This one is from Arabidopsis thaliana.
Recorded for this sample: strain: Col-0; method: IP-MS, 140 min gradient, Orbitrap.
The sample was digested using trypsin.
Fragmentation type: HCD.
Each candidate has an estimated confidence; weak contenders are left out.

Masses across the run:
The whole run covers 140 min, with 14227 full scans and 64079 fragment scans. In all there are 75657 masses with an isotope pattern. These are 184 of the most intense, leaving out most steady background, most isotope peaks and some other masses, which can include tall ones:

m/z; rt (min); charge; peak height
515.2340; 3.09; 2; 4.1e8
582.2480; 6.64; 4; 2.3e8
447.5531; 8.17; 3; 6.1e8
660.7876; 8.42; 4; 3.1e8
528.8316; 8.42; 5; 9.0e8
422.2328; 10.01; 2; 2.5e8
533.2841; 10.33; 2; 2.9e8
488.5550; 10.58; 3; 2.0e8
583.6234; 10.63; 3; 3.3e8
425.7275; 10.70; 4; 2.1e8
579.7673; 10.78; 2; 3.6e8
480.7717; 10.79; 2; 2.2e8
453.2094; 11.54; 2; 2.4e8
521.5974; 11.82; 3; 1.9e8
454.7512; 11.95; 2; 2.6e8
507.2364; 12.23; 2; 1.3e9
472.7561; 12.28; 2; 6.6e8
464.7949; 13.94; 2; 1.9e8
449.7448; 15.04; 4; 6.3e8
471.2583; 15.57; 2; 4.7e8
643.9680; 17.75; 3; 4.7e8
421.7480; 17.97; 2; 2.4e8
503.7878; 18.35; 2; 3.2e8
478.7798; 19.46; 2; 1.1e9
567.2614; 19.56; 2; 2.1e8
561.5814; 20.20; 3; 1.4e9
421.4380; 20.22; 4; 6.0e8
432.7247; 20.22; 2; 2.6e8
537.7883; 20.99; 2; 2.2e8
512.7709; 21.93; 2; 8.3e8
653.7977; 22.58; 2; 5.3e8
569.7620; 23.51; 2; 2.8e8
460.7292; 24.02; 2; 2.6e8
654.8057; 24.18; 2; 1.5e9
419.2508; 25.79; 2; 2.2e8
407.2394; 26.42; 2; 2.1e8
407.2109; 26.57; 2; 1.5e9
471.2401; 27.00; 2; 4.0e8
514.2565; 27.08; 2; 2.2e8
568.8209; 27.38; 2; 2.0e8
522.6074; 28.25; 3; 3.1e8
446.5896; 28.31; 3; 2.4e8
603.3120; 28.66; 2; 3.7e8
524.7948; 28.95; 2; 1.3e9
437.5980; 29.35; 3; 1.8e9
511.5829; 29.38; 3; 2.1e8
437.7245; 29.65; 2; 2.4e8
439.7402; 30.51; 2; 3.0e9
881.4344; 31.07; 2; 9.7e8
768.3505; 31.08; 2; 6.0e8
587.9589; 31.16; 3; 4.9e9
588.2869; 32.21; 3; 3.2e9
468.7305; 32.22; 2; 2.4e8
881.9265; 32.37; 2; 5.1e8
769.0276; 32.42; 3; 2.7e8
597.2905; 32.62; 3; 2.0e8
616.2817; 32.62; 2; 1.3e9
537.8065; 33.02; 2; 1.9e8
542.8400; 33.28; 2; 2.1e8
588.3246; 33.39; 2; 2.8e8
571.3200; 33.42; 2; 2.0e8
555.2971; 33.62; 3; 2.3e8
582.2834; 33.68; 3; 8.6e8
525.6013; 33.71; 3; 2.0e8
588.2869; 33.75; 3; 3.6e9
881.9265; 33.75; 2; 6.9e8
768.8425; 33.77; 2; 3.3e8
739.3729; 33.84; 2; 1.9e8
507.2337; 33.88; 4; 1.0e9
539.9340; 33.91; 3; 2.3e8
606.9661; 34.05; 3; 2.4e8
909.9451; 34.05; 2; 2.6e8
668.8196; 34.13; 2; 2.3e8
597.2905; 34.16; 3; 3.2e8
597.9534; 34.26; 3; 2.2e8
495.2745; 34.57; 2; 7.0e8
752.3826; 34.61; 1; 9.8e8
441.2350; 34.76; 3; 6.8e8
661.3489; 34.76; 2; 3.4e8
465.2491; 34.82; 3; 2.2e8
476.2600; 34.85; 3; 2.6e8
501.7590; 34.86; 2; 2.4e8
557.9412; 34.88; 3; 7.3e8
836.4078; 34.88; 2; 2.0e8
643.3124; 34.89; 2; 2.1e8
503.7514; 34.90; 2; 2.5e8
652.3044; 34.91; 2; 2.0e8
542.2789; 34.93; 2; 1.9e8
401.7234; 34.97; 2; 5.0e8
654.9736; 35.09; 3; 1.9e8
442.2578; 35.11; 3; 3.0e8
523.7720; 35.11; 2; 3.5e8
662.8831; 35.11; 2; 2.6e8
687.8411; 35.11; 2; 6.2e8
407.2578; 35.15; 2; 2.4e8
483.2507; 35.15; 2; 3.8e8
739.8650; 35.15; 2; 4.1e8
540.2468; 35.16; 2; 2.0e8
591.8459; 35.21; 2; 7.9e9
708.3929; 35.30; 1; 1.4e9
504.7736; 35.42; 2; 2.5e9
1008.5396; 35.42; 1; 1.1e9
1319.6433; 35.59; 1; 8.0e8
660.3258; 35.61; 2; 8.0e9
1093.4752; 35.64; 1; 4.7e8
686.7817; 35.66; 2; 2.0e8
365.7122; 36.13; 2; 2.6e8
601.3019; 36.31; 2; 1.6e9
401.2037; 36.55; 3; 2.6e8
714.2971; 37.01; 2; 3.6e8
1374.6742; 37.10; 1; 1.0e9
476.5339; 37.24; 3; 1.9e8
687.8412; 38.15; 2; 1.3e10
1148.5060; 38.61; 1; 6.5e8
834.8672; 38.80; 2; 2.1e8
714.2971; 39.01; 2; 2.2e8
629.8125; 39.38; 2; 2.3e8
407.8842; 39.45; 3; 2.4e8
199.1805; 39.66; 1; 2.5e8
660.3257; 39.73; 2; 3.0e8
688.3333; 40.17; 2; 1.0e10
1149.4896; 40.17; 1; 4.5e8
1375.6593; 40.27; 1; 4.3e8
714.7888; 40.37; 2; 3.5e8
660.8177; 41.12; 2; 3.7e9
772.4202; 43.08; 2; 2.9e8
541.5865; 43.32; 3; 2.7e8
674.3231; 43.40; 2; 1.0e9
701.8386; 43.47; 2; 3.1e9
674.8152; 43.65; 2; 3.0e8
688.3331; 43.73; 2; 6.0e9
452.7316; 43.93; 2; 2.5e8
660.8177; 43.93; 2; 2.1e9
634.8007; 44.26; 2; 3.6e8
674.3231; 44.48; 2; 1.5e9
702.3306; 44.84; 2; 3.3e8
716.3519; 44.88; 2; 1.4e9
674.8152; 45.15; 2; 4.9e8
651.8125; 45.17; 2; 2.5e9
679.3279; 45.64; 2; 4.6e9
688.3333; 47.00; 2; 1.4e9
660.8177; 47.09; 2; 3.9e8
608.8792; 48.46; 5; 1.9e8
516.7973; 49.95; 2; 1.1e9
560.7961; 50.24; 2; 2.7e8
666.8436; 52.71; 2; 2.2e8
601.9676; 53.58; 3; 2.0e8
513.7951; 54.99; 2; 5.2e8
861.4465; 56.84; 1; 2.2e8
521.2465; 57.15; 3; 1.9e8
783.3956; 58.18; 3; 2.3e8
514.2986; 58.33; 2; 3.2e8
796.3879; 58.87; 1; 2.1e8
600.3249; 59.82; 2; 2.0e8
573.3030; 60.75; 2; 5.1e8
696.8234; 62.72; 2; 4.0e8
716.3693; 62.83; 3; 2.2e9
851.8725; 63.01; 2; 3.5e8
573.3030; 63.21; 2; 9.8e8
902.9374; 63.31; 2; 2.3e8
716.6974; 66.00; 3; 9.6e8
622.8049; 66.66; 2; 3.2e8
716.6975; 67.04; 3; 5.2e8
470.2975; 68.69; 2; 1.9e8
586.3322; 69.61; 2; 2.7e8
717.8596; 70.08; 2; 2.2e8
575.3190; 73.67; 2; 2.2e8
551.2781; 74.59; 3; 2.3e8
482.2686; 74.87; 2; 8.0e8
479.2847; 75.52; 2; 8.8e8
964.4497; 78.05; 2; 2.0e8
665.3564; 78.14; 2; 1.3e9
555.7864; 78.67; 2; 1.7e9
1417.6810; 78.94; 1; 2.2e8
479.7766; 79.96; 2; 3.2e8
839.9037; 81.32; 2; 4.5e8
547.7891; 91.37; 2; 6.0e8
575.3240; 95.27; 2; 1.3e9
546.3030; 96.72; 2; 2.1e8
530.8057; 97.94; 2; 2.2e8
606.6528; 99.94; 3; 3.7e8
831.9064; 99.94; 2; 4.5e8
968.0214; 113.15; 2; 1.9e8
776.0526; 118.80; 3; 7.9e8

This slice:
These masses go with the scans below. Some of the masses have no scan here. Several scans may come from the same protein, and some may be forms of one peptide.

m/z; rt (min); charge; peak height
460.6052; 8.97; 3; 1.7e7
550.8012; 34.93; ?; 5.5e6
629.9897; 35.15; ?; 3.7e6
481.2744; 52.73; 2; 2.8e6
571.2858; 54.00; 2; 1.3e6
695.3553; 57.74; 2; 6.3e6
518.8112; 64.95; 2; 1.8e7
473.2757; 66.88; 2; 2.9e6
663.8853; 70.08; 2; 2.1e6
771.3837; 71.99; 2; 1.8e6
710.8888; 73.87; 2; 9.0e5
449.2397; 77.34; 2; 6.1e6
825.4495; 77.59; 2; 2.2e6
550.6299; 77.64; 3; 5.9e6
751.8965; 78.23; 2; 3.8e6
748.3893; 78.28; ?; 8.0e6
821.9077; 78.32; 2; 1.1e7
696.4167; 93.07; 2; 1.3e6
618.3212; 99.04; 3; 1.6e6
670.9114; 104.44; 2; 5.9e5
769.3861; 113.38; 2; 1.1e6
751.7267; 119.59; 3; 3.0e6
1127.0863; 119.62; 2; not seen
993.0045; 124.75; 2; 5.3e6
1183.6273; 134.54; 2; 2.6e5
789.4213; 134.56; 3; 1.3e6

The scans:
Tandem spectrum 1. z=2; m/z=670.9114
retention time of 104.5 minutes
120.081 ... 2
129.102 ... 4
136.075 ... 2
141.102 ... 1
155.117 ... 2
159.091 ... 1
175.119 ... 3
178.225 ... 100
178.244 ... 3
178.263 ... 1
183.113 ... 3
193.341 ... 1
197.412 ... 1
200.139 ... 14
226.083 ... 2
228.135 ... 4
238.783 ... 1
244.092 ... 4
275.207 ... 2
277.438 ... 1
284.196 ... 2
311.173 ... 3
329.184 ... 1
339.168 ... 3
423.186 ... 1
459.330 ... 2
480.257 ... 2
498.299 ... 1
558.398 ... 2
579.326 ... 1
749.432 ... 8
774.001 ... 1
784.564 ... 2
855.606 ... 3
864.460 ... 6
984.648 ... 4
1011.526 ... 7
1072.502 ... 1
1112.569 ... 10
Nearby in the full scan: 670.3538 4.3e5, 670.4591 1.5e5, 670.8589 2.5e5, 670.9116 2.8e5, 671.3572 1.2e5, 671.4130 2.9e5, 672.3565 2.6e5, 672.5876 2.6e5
Candidates, best first:
#1 KAQGILQWIKR 55%
#2 none of these 45%
Protein: Putative U-box domain-containing protein 46 (PUB46, Q3E9F7), if the peptide is right
Matched peaks: {"175.119": "y1", "200.139": "b2", "498.299": "b5", "183.113": "b2-NH3", "311.173": "b3-NH3", "159.091": "W immonium"}

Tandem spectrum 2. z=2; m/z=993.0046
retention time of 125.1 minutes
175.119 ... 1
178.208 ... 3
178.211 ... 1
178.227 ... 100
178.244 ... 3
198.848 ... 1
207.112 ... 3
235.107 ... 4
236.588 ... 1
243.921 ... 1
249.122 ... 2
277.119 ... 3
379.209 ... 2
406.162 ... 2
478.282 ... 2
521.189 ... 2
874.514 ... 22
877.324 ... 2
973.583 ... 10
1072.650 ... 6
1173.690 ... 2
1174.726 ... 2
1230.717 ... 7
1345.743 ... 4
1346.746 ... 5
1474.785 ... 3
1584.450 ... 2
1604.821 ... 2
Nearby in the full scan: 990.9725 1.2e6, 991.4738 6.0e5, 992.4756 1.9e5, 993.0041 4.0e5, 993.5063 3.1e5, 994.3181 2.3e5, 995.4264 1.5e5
Candidates, best first:
#1 SFFEEDGTVVPVTVVGFR 99%
Protein: Large ribosomal subunit protein uL3c (RPL3A, Q9SKX4)
Matched peaks: {"175.119": "y1", "379.209": "y3", "478.282": "y4", "874.514": "y8", "973.583": "y9", "1072.650": "y10", "1173.690": "y11", "1230.717": "y12", "1345.743": "y13", "1474.785": "y14", "235.107": "b2", "207.112": "a2", "406.162": "internal FEE", "521.189": "internal FEED", "1346.746": "y13 iso1"}

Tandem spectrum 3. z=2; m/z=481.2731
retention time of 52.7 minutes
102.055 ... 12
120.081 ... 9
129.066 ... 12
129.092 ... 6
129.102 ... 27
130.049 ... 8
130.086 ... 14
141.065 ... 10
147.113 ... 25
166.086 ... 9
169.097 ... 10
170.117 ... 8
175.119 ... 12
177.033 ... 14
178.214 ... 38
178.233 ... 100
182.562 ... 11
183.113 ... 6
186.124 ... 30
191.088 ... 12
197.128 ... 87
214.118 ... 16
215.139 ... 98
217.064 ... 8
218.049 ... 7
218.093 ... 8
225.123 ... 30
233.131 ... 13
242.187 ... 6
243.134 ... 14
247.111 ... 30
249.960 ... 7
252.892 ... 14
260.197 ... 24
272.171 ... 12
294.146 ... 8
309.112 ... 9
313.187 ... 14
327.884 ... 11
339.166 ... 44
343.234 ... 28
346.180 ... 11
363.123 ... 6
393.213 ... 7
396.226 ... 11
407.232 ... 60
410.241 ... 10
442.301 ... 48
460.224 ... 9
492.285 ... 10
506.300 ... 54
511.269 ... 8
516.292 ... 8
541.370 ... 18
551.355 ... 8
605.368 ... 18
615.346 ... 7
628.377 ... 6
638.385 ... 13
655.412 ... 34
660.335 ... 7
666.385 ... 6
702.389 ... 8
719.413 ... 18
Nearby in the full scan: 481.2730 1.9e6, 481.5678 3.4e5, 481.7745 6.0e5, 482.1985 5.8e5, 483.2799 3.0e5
Candidates, best first:
#1 ELNVVM(+15.99)IK 99%
Protein: Large ribosomal subunit protein uL3c (RPL3A, Q9SKX4)
Matched peaks: {"147.113": "y1", "260.197": "y2", "407.232": "y3", "506.300": "y4", "605.368": "y5", "719.413": "y6", "243.134": "b2", "129.102": "y1-H2O", "130.086": "y1-NH3", "242.187": "y2-H2O", "343.234": "y3-CH4SO", "442.301": "y4-CH4SO", "541.370": "y5-CH4SO", "655.412": "y6-CH4SO", "702.389": "y6-NH3", "225.123": "b2-H2O", "339.166": "b3-H2O", "102.055": "a1", "215.139": "a2", "313.187": "internal NVV", "346.180": "internal VVM(+15.99)", "460.224": "internal NVVM(+15.99)"}

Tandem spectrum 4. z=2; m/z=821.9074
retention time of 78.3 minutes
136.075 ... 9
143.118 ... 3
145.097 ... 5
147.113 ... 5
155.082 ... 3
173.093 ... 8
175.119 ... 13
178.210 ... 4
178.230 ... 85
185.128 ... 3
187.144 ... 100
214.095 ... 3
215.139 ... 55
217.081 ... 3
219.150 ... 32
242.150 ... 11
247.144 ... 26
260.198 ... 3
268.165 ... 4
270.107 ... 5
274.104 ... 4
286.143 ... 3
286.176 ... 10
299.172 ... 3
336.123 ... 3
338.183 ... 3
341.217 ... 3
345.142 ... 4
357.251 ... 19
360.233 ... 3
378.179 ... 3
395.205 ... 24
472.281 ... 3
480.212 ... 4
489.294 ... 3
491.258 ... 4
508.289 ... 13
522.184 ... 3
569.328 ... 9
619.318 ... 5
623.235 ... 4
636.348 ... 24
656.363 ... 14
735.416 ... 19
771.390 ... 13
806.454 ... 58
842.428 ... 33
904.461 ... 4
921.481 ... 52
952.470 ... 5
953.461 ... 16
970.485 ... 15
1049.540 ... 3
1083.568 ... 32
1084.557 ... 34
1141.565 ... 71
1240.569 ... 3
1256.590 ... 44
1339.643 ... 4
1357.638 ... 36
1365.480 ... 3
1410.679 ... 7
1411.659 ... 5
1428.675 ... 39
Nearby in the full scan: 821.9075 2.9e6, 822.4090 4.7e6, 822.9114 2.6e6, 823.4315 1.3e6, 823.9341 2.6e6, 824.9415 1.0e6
Candidates, best first:
#1 TLATDGYDAVQIGYR 99%
Protein: Large ribosomal subunit protein uL3c (RPL3A, Q9SKX4)
Matched peaks: {"175.119": "y1", "338.183": "y2", "395.205": "y3", "508.289": "y4", "636.348": "y5", "735.416": "y6", "806.454": "y7", "921.481": "y8", "1141.565": "y10", "1256.590": "y11", "1357.638": "y12", "1428.675": "y13", "771.390": "y14++", "215.139": "b2", "286.176": "b3", "378.179": "y3-NH3", "491.258": "y4-NH3", "619.318": "y5-NH3", "904.461": "y8-NH3", "1410.679": "y13-H2O", "1411.659": "y13-NH3", "268.165": "b3-H2O", "187.144": "a2", "145.097": "internal AT-CO", "155.082": "internal AT-H2O", "173.093": "internal AT", "185.128": "internal LA", "217.081": "internal TD", "242.150": "internal QI", "274.104": "internal TDG", "286.143": "internal DAV", "299.172": "internal AVQ", "341.217": "internal VQI", "345.142": "internal ATDG", "136.075": "Y immonium"}

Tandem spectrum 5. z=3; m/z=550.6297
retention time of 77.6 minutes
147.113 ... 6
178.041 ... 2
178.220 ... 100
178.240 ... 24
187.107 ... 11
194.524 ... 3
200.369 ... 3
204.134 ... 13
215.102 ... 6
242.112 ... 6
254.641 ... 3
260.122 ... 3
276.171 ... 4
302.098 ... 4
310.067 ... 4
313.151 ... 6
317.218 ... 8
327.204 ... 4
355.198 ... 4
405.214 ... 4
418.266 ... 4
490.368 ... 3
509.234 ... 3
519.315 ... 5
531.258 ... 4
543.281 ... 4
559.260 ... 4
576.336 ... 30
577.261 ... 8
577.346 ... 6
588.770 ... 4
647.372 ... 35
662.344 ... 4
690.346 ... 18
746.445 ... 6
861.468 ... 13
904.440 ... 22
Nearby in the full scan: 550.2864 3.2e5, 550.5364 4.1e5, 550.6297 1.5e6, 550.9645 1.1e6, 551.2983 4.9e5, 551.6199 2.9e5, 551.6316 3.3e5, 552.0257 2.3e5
Candidates, best first:
#1 FKEGDLVDVAGTTIGK 99%
Protein: Large ribosomal subunit protein uL3c (RPL3A, Q9SKX4)
Matched peaks: {"147.113": "y1", "204.134": "y2", "317.218": "y3", "418.266": "y4", "519.315": "y5", "576.336": "y6", "647.372": "y7", "746.445": "y8", "861.468": "y9", "276.171": "b2", "405.214": "b3", "577.261": "b5", "690.346": "b6", "904.440": "b8", "187.107": "y2-NH3", "215.102": "internal VD", "242.112": "internal GTT-H2O", "260.122": "internal GTT", "302.098": "internal EGD"}

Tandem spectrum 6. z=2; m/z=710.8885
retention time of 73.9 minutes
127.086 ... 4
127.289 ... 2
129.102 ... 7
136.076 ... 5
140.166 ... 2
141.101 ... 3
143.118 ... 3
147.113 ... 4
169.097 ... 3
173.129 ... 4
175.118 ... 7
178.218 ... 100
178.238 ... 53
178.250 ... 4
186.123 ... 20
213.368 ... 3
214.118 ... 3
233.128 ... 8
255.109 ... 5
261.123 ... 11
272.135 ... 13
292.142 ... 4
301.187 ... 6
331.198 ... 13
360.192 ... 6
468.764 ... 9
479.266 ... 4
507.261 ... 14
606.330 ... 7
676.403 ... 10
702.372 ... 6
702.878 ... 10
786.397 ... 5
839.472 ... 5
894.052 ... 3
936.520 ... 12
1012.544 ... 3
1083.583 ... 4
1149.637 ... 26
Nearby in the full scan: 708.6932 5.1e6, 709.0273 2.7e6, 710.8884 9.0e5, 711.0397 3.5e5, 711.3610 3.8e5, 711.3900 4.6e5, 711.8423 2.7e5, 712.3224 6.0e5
Candidates, best first:
#1 RDPAAQFIIAYR 90%
Protein: C-terminal binding protein AN (AN, O23702)
Matched peaks: {"175.118": "y1", "1149.637": "y10", "272.135": "b2", "786.397": "b7", "1012.544": "b9", "1083.583": "b10", "255.109": "b2-NH3", "702.372": "p-NH3++", "136.076": "Y immonium", "702.878": "p-NH3++ iso1"}

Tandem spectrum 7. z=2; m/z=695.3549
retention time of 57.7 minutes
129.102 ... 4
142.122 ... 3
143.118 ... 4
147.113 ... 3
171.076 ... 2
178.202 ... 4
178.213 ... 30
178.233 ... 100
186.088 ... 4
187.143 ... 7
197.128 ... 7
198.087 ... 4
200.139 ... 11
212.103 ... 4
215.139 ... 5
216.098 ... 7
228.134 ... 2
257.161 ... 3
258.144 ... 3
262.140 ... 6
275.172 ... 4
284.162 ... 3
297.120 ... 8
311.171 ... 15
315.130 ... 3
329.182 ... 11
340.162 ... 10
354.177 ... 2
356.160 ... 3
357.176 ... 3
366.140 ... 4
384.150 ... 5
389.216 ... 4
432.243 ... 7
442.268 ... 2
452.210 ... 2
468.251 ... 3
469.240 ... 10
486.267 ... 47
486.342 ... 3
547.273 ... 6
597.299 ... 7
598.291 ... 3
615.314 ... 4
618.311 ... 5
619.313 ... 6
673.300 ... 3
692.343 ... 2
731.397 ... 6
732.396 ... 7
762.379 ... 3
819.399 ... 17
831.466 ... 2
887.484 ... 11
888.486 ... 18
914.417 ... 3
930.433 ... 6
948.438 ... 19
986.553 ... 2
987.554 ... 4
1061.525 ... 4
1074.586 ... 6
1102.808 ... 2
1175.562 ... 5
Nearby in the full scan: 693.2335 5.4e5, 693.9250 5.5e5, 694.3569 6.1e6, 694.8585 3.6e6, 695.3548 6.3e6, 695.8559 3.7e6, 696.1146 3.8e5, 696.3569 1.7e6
Candidates, best first:
#1 LTNIEGFEPNQK 99%
Protein: Large ribosomal subunit protein uL3c (RPL3A, Q9SKX4)
Matched peaks: {"147.113": "y1", "275.172": "y2", "389.216": "y3", "486.267": "y4", "615.314": "y5", "762.379": "y6", "819.399": "y7", "948.438": "y8", "1061.525": "y9", "1175.562": "y10", "215.139": "b2", "329.182": "b3", "442.268": "b4", "129.102": "y1-H2O", "257.161": "y2-H2O", "258.144": "y2-NH3", "469.240": "y4-NH3", "597.299": "y5-H2O", "930.433": "y8-H2O", "197.128": "b2-H2O", "311.171": "b3-H2O", "187.143": "a2", "340.162": "internal PNQ", "357.176": "internal NIE"}
Looks chimeric with: EGQSVGVIADGIDK/2 at m/z 694.36, with y2 262.140, b3 315.130, y4 432.243, y5 547.273, y6 618.311, y7 731.397, y9 887.484, y10 986.553

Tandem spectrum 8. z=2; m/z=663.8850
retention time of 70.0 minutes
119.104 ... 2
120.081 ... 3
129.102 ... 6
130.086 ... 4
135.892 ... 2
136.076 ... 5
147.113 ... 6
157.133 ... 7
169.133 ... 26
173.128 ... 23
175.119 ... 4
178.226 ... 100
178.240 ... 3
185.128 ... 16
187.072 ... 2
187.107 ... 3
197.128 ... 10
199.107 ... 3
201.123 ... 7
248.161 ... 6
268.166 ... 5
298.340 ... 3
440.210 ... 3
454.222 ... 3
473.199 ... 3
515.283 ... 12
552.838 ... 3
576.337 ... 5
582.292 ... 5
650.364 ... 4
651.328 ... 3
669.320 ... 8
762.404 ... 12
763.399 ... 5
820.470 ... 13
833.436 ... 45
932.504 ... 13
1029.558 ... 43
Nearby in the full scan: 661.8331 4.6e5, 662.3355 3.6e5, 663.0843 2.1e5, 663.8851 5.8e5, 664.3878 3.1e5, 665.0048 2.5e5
Candidates, best first:
#1 LAIPVAGEQSITK 99%
Protein: Mitogen-activated protein kinase kinase 2 (MKK2, Q9S7U9)
Matched peaks: {"147.113": "y1", "248.161": "y2", "576.337": "y5", "762.404": "y7", "833.436": "y8", "932.504": "y9", "1029.558": "y10", "515.283": "y10++", "185.128": "b2", "129.102": "y1-H2O", "130.086": "y1-NH3", "157.133": "a2", "268.166": "internal PVA", "582.292": "internal PVAGEQ"}

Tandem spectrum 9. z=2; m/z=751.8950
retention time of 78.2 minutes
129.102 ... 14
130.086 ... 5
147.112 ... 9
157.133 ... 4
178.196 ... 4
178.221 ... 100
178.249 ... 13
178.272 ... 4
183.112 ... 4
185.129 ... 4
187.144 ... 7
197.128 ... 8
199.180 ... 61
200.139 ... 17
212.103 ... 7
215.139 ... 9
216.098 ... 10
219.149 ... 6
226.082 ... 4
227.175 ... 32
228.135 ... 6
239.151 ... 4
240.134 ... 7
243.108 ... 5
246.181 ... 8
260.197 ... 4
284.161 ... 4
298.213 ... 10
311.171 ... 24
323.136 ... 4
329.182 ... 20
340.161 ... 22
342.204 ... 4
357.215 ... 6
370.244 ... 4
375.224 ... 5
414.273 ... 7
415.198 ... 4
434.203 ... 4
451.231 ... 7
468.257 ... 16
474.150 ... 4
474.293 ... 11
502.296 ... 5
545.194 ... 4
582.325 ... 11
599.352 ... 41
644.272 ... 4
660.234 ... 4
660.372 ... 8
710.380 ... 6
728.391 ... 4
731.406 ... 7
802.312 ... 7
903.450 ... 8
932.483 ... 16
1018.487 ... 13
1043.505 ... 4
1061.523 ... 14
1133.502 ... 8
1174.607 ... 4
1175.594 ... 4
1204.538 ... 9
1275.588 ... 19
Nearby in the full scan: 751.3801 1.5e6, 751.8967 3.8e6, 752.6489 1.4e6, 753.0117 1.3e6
Relative to scan 7, this peptide measures about 113.08 Da heavier. Recurring here: scan 7's b2 and b3. Shifted by that mass: scan 7's y1 to 260.197 (y2 here), y3 to 502.296 (y4 here), y4 to 599.352 (y5 here), y5 to 728.391 (y6 here), y7 to 932.483 (y8 here).
Candidates, best first:
#1 LTNIEGFEPNQKL 99%
Protein: Large ribosomal subunit protein uL3c (RPL3A, Q9SKX4)
Matched peaks: {"260.197": "y2", "502.296": "y4", "599.352": "y5", "728.391": "y6", "932.483": "y8", "1061.523": "y9", "1174.607": "y10", "215.139": "b2", "329.182": "b3", "370.244": "y3-H2O", "582.325": "y5-NH3", "710.380": "y6-H2O", "1043.505": "y9-H2O", "197.128": "b2-H2O", "311.171": "b3-H2O", "187.144": "a2", "340.161": "internal PNQ", "468.257": "internal PNQK"}

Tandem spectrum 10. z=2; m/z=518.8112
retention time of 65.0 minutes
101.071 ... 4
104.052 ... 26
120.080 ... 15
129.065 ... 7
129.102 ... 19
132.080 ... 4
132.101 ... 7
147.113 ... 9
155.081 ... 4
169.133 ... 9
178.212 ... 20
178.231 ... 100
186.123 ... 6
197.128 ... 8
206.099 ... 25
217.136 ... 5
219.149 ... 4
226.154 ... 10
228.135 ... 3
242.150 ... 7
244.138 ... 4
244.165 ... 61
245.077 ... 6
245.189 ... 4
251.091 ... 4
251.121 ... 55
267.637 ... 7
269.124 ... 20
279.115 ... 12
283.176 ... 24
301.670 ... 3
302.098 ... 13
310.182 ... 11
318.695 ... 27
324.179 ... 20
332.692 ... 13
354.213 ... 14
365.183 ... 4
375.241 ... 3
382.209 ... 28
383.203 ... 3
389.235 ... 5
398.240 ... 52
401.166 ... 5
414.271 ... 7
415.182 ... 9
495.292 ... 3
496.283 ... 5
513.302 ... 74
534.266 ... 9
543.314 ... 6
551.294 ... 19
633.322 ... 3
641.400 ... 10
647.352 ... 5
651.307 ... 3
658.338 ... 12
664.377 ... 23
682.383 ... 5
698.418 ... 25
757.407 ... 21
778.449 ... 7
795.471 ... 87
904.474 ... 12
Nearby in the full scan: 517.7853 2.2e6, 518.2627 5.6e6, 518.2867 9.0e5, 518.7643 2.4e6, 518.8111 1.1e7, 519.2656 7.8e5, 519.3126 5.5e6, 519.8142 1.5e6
Candidates, best first:
#1 GALPGKPGNLL 99%
Protein: Large ribosomal subunit protein uL3c (RPL3A, Q9SKX4)
Matched peaks: {"132.101": "y1", "513.302": "y5", "641.400": "y6", "698.418": "y7", "795.471": "y8", "398.240": "y8++", "129.065": "b2", "242.150": "b3", "778.449": "y8-NH3", "101.071": "a2", "269.124": "internal PGN", "283.176": "internal PGK", "382.209": "internal PGNL", "551.294": "internal PGKPGN"}

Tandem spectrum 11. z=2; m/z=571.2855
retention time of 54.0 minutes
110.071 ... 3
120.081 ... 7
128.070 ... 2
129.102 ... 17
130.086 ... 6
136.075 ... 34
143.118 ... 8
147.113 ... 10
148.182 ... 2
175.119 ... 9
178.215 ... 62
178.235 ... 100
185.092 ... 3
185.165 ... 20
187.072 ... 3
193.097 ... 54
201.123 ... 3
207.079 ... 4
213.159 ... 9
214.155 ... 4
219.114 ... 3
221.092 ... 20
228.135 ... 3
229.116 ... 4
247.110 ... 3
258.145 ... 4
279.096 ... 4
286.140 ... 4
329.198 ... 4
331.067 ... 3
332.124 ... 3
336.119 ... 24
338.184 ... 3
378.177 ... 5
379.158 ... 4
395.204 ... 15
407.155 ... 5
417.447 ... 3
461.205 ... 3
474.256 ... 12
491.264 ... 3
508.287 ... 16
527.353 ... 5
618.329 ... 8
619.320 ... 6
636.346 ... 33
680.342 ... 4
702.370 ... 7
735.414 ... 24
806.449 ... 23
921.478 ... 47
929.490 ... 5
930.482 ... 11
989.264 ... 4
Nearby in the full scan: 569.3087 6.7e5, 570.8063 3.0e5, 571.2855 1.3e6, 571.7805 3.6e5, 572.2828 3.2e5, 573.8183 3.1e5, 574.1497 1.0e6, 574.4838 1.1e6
Compared with scan 4, this peptide measures about 501.24 Da lighter. Shared peaks include that scan's y1, y2, y3, y4, y5, y6, y7 and y8.
Candidates, best first:
#1 GYDAVQIGYR 99%
Protein: Large ribosomal subunit protein uL3c (RPL3A, Q9SKX4)
Matched peaks: {"175.119": "y1", "338.184": "y2", "395.204": "y3", "508.287": "y4", "636.346": "y5", "735.414": "y6", "806.449": "y7", "921.478": "y8", "221.092": "b2", "336.119": "b3", "407.155": "b4", "378.177": "y3-NH3", "491.264": "y4-NH3", "619.320": "y5-NH3", "193.097": "a2", "379.158": "a4", "187.072": "internal DA", "228.135": "internal VQ", "279.096": "internal YD", "286.140": "internal DAV", "136.075": "Y immonium"}

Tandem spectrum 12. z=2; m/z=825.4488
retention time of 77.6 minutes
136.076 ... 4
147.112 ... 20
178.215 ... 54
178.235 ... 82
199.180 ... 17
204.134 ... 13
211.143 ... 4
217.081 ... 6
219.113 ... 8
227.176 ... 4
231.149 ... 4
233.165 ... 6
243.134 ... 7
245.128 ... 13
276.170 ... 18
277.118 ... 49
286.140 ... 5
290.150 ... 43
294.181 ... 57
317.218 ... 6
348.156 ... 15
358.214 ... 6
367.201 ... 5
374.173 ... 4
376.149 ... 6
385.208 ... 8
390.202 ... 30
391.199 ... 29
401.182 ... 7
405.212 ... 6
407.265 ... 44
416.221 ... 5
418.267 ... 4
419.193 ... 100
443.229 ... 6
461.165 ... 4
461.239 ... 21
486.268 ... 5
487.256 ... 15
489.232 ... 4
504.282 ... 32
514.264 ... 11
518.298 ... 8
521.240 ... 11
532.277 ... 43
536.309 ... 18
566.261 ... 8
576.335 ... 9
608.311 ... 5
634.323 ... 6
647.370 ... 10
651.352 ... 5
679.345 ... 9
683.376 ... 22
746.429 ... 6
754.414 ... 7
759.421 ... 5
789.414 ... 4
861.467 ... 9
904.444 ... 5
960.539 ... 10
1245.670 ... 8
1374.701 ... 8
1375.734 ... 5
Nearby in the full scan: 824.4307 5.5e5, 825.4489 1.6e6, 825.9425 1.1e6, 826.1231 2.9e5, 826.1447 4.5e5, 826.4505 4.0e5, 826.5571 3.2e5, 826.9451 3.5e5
The same neutral mass as scan 5, at another charge and at about the same time. Recurring here: scan 5's y1, y2, y3, y4, y6, y7, y8 and y9.
Candidates, best first:
#1 FKEGDLVDVAGTTIGK 90%
Protein: Large ribosomal subunit protein uL3c (RPL3A, Q9SKX4)
Matched peaks: {"147.112": "y1", "204.134": "y2", "317.218": "y3", "418.267": "y4", "576.335": "y6", "647.370": "y7", "746.429": "y8", "861.467": "y9", "960.539": "y10", "1245.670": "y13", "1374.701": "y14", "276.170": "b2", "405.212": "b3", "789.414": "b7", "904.444": "b8", "679.345": "y14-NH3++"}

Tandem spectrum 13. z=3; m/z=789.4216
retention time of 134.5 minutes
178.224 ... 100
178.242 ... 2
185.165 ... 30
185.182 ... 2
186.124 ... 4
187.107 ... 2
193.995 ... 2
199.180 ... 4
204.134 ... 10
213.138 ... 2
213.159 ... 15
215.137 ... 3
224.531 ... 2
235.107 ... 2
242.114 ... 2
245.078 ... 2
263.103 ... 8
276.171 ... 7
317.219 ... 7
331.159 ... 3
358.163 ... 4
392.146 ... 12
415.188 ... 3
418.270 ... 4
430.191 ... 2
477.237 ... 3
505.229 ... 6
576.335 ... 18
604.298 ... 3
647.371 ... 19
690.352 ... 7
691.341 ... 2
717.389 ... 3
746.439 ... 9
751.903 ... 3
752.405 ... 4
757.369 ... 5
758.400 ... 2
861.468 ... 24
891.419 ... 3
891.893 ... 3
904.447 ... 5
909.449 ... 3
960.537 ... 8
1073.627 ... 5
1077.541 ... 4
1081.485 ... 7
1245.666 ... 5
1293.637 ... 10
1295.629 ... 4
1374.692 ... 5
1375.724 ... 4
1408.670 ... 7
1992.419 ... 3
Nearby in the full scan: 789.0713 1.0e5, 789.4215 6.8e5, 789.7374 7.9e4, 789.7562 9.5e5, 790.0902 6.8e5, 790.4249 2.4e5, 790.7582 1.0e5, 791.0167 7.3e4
Compared with scan 12, this peptide measures about 716.36 Da heavier. Shared peaks include scan 12's y3, y4, y6, y7, y8, y9, y10 and y13.
Candidates, best first:
#1 LVFDEIFKEGDLVDVAGTTIGK 99%
Protein: Large ribosomal subunit protein uL3c (RPL3A, Q9SKX4)
Matched peaks: {"204.134": "y2", "317.219": "y3", "418.270": "y4", "576.335": "y6", "647.371": "y7", "746.439": "y8", "861.468": "y9", "960.537": "y10", "1073.627": "y11", "1245.666": "y13", "751.903": "y15++", "1077.541": "y20++", "213.159": "b2", "604.298": "b5", "717.389": "b6", "1293.637": "b11", "186.124": "y2-H2O", "187.107": "y2-NH3", "185.165": "a2", "215.137": "internal TI", "235.107": "internal FD-CO", "245.078": "internal DE", "263.103": "internal FD", "276.171": "internal FK", "331.159": "internal AGTT", "358.163": "internal DEI", "392.146": "internal FDE", "430.191": "internal KEGD", "505.229": "internal FDEI", "752.405": "y15++ iso1"}

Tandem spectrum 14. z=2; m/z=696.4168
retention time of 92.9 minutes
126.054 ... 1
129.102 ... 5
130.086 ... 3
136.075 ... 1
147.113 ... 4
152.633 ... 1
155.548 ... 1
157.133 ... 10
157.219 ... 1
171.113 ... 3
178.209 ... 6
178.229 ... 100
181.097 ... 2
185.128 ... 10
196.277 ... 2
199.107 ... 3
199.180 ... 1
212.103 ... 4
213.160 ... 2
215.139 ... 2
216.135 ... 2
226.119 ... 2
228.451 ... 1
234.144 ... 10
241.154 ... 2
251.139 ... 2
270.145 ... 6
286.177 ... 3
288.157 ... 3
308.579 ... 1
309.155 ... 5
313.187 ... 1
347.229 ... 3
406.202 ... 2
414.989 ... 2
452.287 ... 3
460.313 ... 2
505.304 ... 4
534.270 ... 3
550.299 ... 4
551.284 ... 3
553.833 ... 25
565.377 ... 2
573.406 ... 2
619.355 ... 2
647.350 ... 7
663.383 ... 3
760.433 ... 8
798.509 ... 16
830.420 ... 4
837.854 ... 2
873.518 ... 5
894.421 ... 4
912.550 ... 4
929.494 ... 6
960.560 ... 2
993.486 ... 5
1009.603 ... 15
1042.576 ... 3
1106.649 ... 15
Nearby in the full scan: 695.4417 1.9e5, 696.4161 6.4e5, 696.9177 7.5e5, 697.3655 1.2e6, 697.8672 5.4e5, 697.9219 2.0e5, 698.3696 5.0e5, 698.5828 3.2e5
Candidates, best first:
#1 ALTPPNPQILLSK 99%
Protein: Uncharacterized protein AT4g14740 (dl3410c, O23330)
Matched peaks: {"147.113": "y1", "234.144": "y2", "347.229": "y3", "460.313": "y4", "798.509": "y7", "912.550": "y8", "1009.603": "y9", "505.304": "y9++", "1106.649": "y10", "553.833": "y10++", "185.128": "b2", "286.177": "b3", "129.102": "y1-H2O", "130.086": "y1-NH3", "216.135": "y2-H2O", "157.133": "a2", "309.155": "internal PPN", "452.287": "internal PQIL", "534.270": "internal PPNPQ", "550.299": "internal PNPQI", "647.350": "internal PPNPQI", "663.383": "internal PNPQIL"}
Looks chimeric with: SSLLVDDLGSM(+15.99)LK/2 at m/z 697.37, with b3 288.157, y5 551.284, y8 894.421, y9 993.486

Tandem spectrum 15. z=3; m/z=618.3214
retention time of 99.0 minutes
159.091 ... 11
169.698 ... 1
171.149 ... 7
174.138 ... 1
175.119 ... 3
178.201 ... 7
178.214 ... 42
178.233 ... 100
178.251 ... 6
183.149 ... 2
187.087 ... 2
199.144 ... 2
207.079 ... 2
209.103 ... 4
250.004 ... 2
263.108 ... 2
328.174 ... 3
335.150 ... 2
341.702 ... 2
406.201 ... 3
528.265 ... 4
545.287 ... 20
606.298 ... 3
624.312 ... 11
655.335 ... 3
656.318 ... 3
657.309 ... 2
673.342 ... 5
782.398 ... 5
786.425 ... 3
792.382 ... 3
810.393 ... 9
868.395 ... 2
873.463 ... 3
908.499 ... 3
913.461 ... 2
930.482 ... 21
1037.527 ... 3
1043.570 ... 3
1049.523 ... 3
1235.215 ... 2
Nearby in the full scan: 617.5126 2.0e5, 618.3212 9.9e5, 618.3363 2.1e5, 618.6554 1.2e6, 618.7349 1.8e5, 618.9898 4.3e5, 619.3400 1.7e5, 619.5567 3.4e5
Candidates, best first:
#1 HALSASGWLGSLQPLC(+57.02)R 99%
Protein: C-terminal binding protein AN (AN, O23702)
Matched peaks: {"175.119": "y1", "335.150": "y2", "545.287": "y4", "673.342": "y5", "786.425": "y6", "873.463": "y7", "930.482": "y8", "1043.570": "y9", "209.103": "b2", "624.312": "b7", "810.393": "b8", "528.265": "y4-NH3", "656.318": "y5-NH3", "913.461": "y8-NH3", "606.298": "b7-H2O", "792.382": "b8-H2O", "1049.523": "b11-H2O", "782.398": "a8", "159.091": "W immonium"}

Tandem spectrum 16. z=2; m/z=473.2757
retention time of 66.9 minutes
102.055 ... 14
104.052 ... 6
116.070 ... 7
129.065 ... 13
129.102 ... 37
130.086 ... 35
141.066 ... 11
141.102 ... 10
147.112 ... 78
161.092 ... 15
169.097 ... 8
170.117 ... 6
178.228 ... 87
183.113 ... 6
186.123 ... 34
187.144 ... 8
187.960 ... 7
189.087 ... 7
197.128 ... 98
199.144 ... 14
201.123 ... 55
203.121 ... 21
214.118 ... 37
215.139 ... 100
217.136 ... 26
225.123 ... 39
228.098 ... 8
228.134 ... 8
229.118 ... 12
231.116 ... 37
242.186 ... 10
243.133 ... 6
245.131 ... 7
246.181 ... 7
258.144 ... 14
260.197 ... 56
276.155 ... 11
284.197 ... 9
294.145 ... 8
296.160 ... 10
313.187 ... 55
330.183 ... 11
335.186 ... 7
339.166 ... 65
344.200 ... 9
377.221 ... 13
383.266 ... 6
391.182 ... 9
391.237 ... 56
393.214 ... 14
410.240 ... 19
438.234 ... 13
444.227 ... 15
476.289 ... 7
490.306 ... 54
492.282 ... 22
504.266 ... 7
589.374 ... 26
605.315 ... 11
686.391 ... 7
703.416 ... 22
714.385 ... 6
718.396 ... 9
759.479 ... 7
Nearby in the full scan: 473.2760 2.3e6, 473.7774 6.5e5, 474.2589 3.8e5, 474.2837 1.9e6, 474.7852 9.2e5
Compared with scan 3, the neutral mass is about 15.99 Da lighter. Recurring here: scan 3's b2, y1 and y2. Shifted by that mass: scan 3's y3 to 391.237, y4 to 490.306, y5 to 589.374, y6 to 703.416.
Candidates, best first:
#1 ELNVVMIK 99%
Protein: Large ribosomal subunit protein uL3c (RPL3A, Q9SKX4)
Matched peaks: {"147.112": "y1", "260.197": "y2", "391.237": "y3", "490.306": "y4", "589.374": "y5", "703.416": "y6", "243.133": "b2", "129.102": "y1-H2O", "130.086": "y1-NH3", "242.186": "y2-H2O", "686.391": "y6-NH3", "225.123": "b2-H2O", "339.166": "b3-H2O", "438.234": "b4-H2O", "102.055": "a1", "215.139": "a2", "313.187": "internal NVV", "330.183": "internal VVM", "344.200": "internal VMI", "444.227": "internal NVVM", "104.052": "M immonium"}

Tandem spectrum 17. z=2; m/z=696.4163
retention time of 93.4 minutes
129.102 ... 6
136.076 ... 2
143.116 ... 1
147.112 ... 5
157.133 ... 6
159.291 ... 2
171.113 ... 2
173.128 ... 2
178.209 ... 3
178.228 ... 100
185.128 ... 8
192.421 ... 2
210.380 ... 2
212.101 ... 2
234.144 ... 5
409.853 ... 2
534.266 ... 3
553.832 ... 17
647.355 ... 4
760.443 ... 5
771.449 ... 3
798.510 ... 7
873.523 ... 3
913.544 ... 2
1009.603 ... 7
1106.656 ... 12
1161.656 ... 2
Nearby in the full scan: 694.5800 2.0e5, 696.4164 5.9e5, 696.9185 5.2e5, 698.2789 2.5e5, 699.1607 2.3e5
The same precursor as scan 14 and at about the same time. Recurring here: scan 14's b2, y1, y2, y7, y9, y10 and y10++.
Candidates, best first:
#1 ALTPPNPQILLSK 99%
Protein: Uncharacterized protein AT4g14740 (dl3410c, O23330)
Matched peaks: {"147.112": "y1", "234.144": "y2", "798.510": "y7", "1009.603": "y9", "1106.656": "y10", "553.832": "y10++", "185.128": "b2", "129.102": "y1-H2O", "157.133": "a2", "534.266": "internal PPNPQ"}

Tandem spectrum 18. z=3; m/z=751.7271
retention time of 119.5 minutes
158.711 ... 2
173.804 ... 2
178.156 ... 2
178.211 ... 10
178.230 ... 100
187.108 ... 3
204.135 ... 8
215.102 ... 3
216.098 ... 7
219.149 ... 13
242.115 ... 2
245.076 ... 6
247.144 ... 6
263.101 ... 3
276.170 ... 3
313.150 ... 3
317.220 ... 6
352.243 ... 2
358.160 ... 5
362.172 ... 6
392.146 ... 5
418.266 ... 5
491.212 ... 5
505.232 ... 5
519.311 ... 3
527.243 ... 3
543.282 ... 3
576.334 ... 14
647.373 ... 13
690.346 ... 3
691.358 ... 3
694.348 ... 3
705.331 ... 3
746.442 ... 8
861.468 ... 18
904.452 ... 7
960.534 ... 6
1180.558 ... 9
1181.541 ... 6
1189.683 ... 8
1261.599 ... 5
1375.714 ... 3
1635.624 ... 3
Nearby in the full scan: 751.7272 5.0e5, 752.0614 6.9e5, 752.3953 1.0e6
Compared with scan 13, this peptide measures about 113.08 Da lighter. Shared peaks include that scan's y2, y3, y4, y6, y7, y8, y9 and y10. Moved by the same mass: that scan's b5 to 491.212 (b4 here), b11 to 1180.558 (b10 here).
Candidates, best first:
#1 VFDEIFKEGDLVDVAGTTIGK 99%
Protein: Large ribosomal subunit protein uL3c (RPL3A, Q9SKX4)
Matched peaks: {"204.135": "y2", "317.220": "y3", "418.266": "y4", "519.311": "y5", "576.334": "y6", "647.373": "y7", "746.442": "y8", "861.468": "y9", "960.534": "y10", "247.144": "b2", "362.172": "b3", "491.212": "b4", "1180.558": "b10", "187.108": "y2-NH3", "219.149": "a2", "358.160": "internal DEI", "392.146": "internal FDE", "505.232": "internal FDEI"}

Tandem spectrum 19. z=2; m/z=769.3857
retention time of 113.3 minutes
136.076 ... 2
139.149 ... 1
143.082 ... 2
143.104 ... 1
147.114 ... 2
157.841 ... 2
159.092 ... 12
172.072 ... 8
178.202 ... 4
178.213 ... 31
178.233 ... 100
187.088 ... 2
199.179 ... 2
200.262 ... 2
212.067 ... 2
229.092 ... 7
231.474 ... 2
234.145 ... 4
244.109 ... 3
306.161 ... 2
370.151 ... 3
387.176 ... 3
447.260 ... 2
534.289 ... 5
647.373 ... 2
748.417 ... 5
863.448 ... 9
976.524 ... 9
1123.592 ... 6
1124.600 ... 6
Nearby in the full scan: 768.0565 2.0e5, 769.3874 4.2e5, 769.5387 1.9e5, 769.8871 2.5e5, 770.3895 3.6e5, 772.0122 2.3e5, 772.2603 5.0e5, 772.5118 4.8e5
Candidates, best first:
#1 NGGWFLDTLSNVSK 99%
Protein: C-terminal binding protein AN (AN, O23702)
Matched peaks: {"147.114": "y1", "234.145": "y2", "447.260": "y4", "534.289": "y5", "647.373": "y6", "748.417": "y7", "863.448": "y8", "976.524": "y9", "1123.592": "y10", "172.072": "b2", "229.092": "b3", "212.067": "b3-NH3", "159.092": "W immonium", "1124.600": "y10 iso1"}

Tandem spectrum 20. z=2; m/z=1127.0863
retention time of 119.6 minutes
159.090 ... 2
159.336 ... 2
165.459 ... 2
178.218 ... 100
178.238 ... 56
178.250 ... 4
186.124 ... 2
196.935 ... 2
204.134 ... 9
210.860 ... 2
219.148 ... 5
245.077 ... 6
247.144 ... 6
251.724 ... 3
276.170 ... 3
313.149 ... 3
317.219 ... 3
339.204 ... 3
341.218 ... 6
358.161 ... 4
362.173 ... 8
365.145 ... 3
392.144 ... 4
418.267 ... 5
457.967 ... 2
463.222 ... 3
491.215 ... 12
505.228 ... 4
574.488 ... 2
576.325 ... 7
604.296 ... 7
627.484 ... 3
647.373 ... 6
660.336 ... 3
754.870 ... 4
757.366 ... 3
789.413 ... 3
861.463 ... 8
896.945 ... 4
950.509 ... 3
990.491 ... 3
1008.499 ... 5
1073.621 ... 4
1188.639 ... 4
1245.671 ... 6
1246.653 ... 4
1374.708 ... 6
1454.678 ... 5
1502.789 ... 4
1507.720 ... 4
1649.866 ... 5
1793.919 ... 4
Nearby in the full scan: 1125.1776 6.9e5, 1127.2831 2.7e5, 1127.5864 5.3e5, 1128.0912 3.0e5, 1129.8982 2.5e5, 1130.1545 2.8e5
The same neutral mass as scan 18, at another charge and at about the same time. The peaks in common include scan 18's b3, b4, y2, y3, y4, y6, y7 and y9.
Candidates, best first:
#1 VFDEIFKEGDLVDVAGTTIGK 99%
Protein: Large ribosomal subunit protein uL3c (RPL3A, Q9SKX4)
Matched peaks: {"204.134": "y2", "317.219": "y3", "418.267": "y4", "576.325": "y6", "647.373": "y7", "861.463": "y9", "1073.621": "y11", "1188.639": "y12", "1245.671": "y13", "1374.708": "y14", "1502.789": "y15", "1649.866": "y16", "247.144": "b2", "362.173": "b3", "491.215": "b4", "604.296": "b5", "1008.499": "b8", "1507.720": "b13", "186.124": "y2-H2O", "990.491": "b8-H2O", "219.148": "a2", "358.161": "internal DEI", "392.144": "internal FDE", "505.228": "internal FDEI"}

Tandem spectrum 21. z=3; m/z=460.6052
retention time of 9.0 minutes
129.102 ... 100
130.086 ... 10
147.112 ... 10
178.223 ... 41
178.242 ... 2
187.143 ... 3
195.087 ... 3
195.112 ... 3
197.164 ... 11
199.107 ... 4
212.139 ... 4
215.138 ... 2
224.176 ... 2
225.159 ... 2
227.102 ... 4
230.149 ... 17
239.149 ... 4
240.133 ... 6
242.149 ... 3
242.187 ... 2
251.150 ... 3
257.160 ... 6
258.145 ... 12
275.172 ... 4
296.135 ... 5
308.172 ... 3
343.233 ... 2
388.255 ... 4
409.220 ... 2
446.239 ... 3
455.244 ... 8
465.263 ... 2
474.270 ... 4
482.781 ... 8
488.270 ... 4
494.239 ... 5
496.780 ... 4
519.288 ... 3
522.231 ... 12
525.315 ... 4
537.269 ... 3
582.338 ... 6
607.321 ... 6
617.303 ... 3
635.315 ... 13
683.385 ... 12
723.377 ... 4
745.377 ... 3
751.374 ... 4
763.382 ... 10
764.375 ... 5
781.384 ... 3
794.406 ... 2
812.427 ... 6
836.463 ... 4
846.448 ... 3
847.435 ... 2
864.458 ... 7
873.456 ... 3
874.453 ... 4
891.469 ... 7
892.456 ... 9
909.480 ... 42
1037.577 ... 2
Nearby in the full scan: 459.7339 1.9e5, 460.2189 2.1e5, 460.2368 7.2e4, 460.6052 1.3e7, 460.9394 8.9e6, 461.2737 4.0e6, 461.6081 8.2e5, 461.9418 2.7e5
Candidates, best first:
#1 KLTKPETGHLQK 99%
Protein: Large ribosomal subunit protein uL3c (RPL3A, Q9SKX4)
Matched peaks: {"147.112": "y1", "275.172": "y2", "388.255": "y3", "525.315": "y4", "582.338": "y5", "683.385": "y6", "812.427": "y7", "909.480": "y8", "455.244": "y8++", "1037.577": "y9", "519.288": "y9++", "242.187": "b2", "343.233": "b3", "496.780": "b9++", "129.102": "y1-H2O", "130.086": "y1-NH3", "257.160": "y2-H2O", "258.145": "y2-NH3", "891.469": "y8-H2O", "892.456": "y8-NH3", "446.239": "y8-H2O++", "224.176": "b2-H2O", "225.159": "b2-NH3", "488.270": "b9-NH3++", "296.135": "internal TGH", "308.172": "internal GHL", "409.220": "internal TGHL", "522.231": "internal PETGH", "635.315": "internal PETGHL"}

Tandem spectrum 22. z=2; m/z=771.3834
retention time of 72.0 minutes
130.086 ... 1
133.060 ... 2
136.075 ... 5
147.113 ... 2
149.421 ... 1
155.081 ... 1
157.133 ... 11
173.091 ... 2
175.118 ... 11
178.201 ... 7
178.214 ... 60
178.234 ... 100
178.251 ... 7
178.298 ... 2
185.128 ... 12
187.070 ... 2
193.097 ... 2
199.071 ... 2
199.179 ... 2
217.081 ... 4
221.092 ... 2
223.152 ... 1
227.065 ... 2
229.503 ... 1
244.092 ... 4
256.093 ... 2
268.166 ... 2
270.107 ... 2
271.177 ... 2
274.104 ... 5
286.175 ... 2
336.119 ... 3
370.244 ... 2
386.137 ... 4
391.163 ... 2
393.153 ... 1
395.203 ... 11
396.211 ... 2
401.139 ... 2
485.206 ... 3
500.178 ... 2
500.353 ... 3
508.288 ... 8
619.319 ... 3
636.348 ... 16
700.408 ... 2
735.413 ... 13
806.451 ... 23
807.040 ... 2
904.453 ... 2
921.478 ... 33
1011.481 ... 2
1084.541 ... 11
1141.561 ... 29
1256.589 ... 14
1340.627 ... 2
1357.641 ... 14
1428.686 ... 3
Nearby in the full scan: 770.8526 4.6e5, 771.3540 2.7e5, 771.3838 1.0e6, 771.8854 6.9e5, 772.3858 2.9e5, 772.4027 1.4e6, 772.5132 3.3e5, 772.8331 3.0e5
Against scan 4, this peptide measures about 101.05 Da lighter. Shared peaks include scan 4's y5, y6, y7, y8, y10, y11, y12 and y13. Shifted by that mass: that scan's b3 to 185.128 (b2 here).
Candidates, best first:
#1 LATDGYDAVQIGYR 99%
Protein: Large ribosomal subunit protein uL3c (RPL3A, Q9SKX4)
Matched peaks: {"175.118": "y1", "395.203": "y3", "508.288": "y4", "636.348": "y5", "735.413": "y6", "806.451": "y7", "921.478": "y8", "1084.541": "y9", "1141.561": "y10", "1256.589": "y11", "1357.641": "y12", "1428.686": "y13", "185.128": "b2", "286.175": "b3", "619.319": "y5-NH3", "904.453": "y8-NH3", "268.166": "b3-H2O", "157.133": "a2", "155.081": "internal AT-H2O", "173.091": "internal AT", "187.070": "internal DA", "193.097": "internal GY-CO", "199.071": "internal TD-H2O", "217.081": "internal TD", "221.092": "internal GY", "256.093": "internal TDG-H2O", "274.104": "internal TDG", "336.119": "internal DGY", "136.075": "Y immonium"}

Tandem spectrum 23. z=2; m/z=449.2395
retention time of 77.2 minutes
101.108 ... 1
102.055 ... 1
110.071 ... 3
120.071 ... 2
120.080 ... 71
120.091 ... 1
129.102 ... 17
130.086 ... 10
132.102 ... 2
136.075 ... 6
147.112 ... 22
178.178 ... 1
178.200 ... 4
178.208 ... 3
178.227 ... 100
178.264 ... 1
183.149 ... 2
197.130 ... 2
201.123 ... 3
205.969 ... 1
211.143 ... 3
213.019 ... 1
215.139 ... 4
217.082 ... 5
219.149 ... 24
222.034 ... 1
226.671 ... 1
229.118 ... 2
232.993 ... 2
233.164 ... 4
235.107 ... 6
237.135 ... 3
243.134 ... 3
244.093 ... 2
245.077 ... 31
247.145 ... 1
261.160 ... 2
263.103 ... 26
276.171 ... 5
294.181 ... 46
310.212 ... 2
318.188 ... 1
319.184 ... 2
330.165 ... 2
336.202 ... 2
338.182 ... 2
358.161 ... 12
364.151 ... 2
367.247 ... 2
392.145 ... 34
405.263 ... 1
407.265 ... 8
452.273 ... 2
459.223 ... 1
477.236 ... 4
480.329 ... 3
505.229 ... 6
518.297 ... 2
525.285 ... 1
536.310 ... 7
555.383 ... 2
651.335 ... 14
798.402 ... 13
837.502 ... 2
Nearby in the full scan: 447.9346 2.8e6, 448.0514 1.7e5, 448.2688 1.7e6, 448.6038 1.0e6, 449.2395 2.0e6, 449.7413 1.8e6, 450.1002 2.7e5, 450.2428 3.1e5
Candidates, best first:
#1 VFDEIFK 99%
Protein: Large ribosomal subunit protein uL3c (RPL3A, Q9SKX4)
Matched peaks: {"147.112": "y1", "294.181": "y2", "407.265": "y3", "536.310": "y4", "651.335": "y5", "798.402": "y6", "247.145": "b2", "129.102": "y1-H2O", "130.086": "y1-NH3", "276.171": "y2-H2O", "518.297": "y4-H2O", "219.149": "a2", "358.161": "internal DEI", "392.145": "internal FDE", "505.229": "internal FDEI", "101.108": "K immonium", "102.055": "E immonium", "120.080": "F immonium"}

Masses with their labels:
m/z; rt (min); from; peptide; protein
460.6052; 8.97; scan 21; KLTKPETGHLQK; RPL3A
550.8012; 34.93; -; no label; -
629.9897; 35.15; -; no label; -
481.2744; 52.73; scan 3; ELNVVM(+15.99)IK; RPL3A
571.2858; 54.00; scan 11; GYDAVQIGYR; RPL3A
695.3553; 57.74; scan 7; LTNIEGFEPNQK; RPL3A
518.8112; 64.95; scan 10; GALPGKPGNLL; RPL3A
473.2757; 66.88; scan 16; ELNVVMIK; RPL3A
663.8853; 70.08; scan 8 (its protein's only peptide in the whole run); LAIPVAGEQSITK; MKK2 (rests on one peptide)
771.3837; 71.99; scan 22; LATDGYDAVQIGYR; RPL3A
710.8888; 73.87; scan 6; RDPAAQFIIAYR; AN
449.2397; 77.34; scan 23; VFDEIFK; RPL3A
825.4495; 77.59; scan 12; FKEGDLVDVAGTTIGK; RPL3A
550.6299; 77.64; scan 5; FKEGDLVDVAGTTIGK; RPL3A
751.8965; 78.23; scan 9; LTNIEGFEPNQKL; RPL3A
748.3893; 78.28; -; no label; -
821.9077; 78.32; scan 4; TLATDGYDAVQIGYR; RPL3A
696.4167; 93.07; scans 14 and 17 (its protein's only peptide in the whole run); ALTPPNPQILLSK; Uncharacterized protein AT4g14740 (O23330) (rests on one peptide)
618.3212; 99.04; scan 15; HALSASGWLGSLQPLC(+57.02)R; AN
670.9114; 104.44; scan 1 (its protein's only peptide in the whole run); KAQGILQWIKR (uncertain); PUB46, if the peptide is right (rests on one peptide)
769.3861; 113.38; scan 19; NGGWFLDTLSNVSK; AN
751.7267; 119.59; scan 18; VFDEIFKEGDLVDVAGTTIGK; RPL3A
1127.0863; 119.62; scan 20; VFDEIFKEGDLVDVAGTTIGK; RPL3A
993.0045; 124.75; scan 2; SFFEEDGTVVPVTVVGFR; RPL3A
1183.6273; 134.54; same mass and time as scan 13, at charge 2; LVFDEIFKEGDLVDVAGTTIGK; RPL3A
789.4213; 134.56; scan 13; LVFDEIFKEGDLVDVAGTTIGK; RPL3A

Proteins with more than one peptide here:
- Scans 2, 3, 4, 5, 7, 9, 10, 11, 12, 13, 16, 18, 20, 21, 22 and 23: 13 peptides of Large ribosomal subunit protein uL3c (RPL3A, Q9SKX4). These scans cover residues 67-84, 94-108, 114-125, 139-172 and 238-256 of its 271 residues.
- Scans 6, 15 and 19: 3 peptides of C-terminal binding protein AN (AN, O23702). These scans cover residues 140-156 and 532-557 of its 636 residues.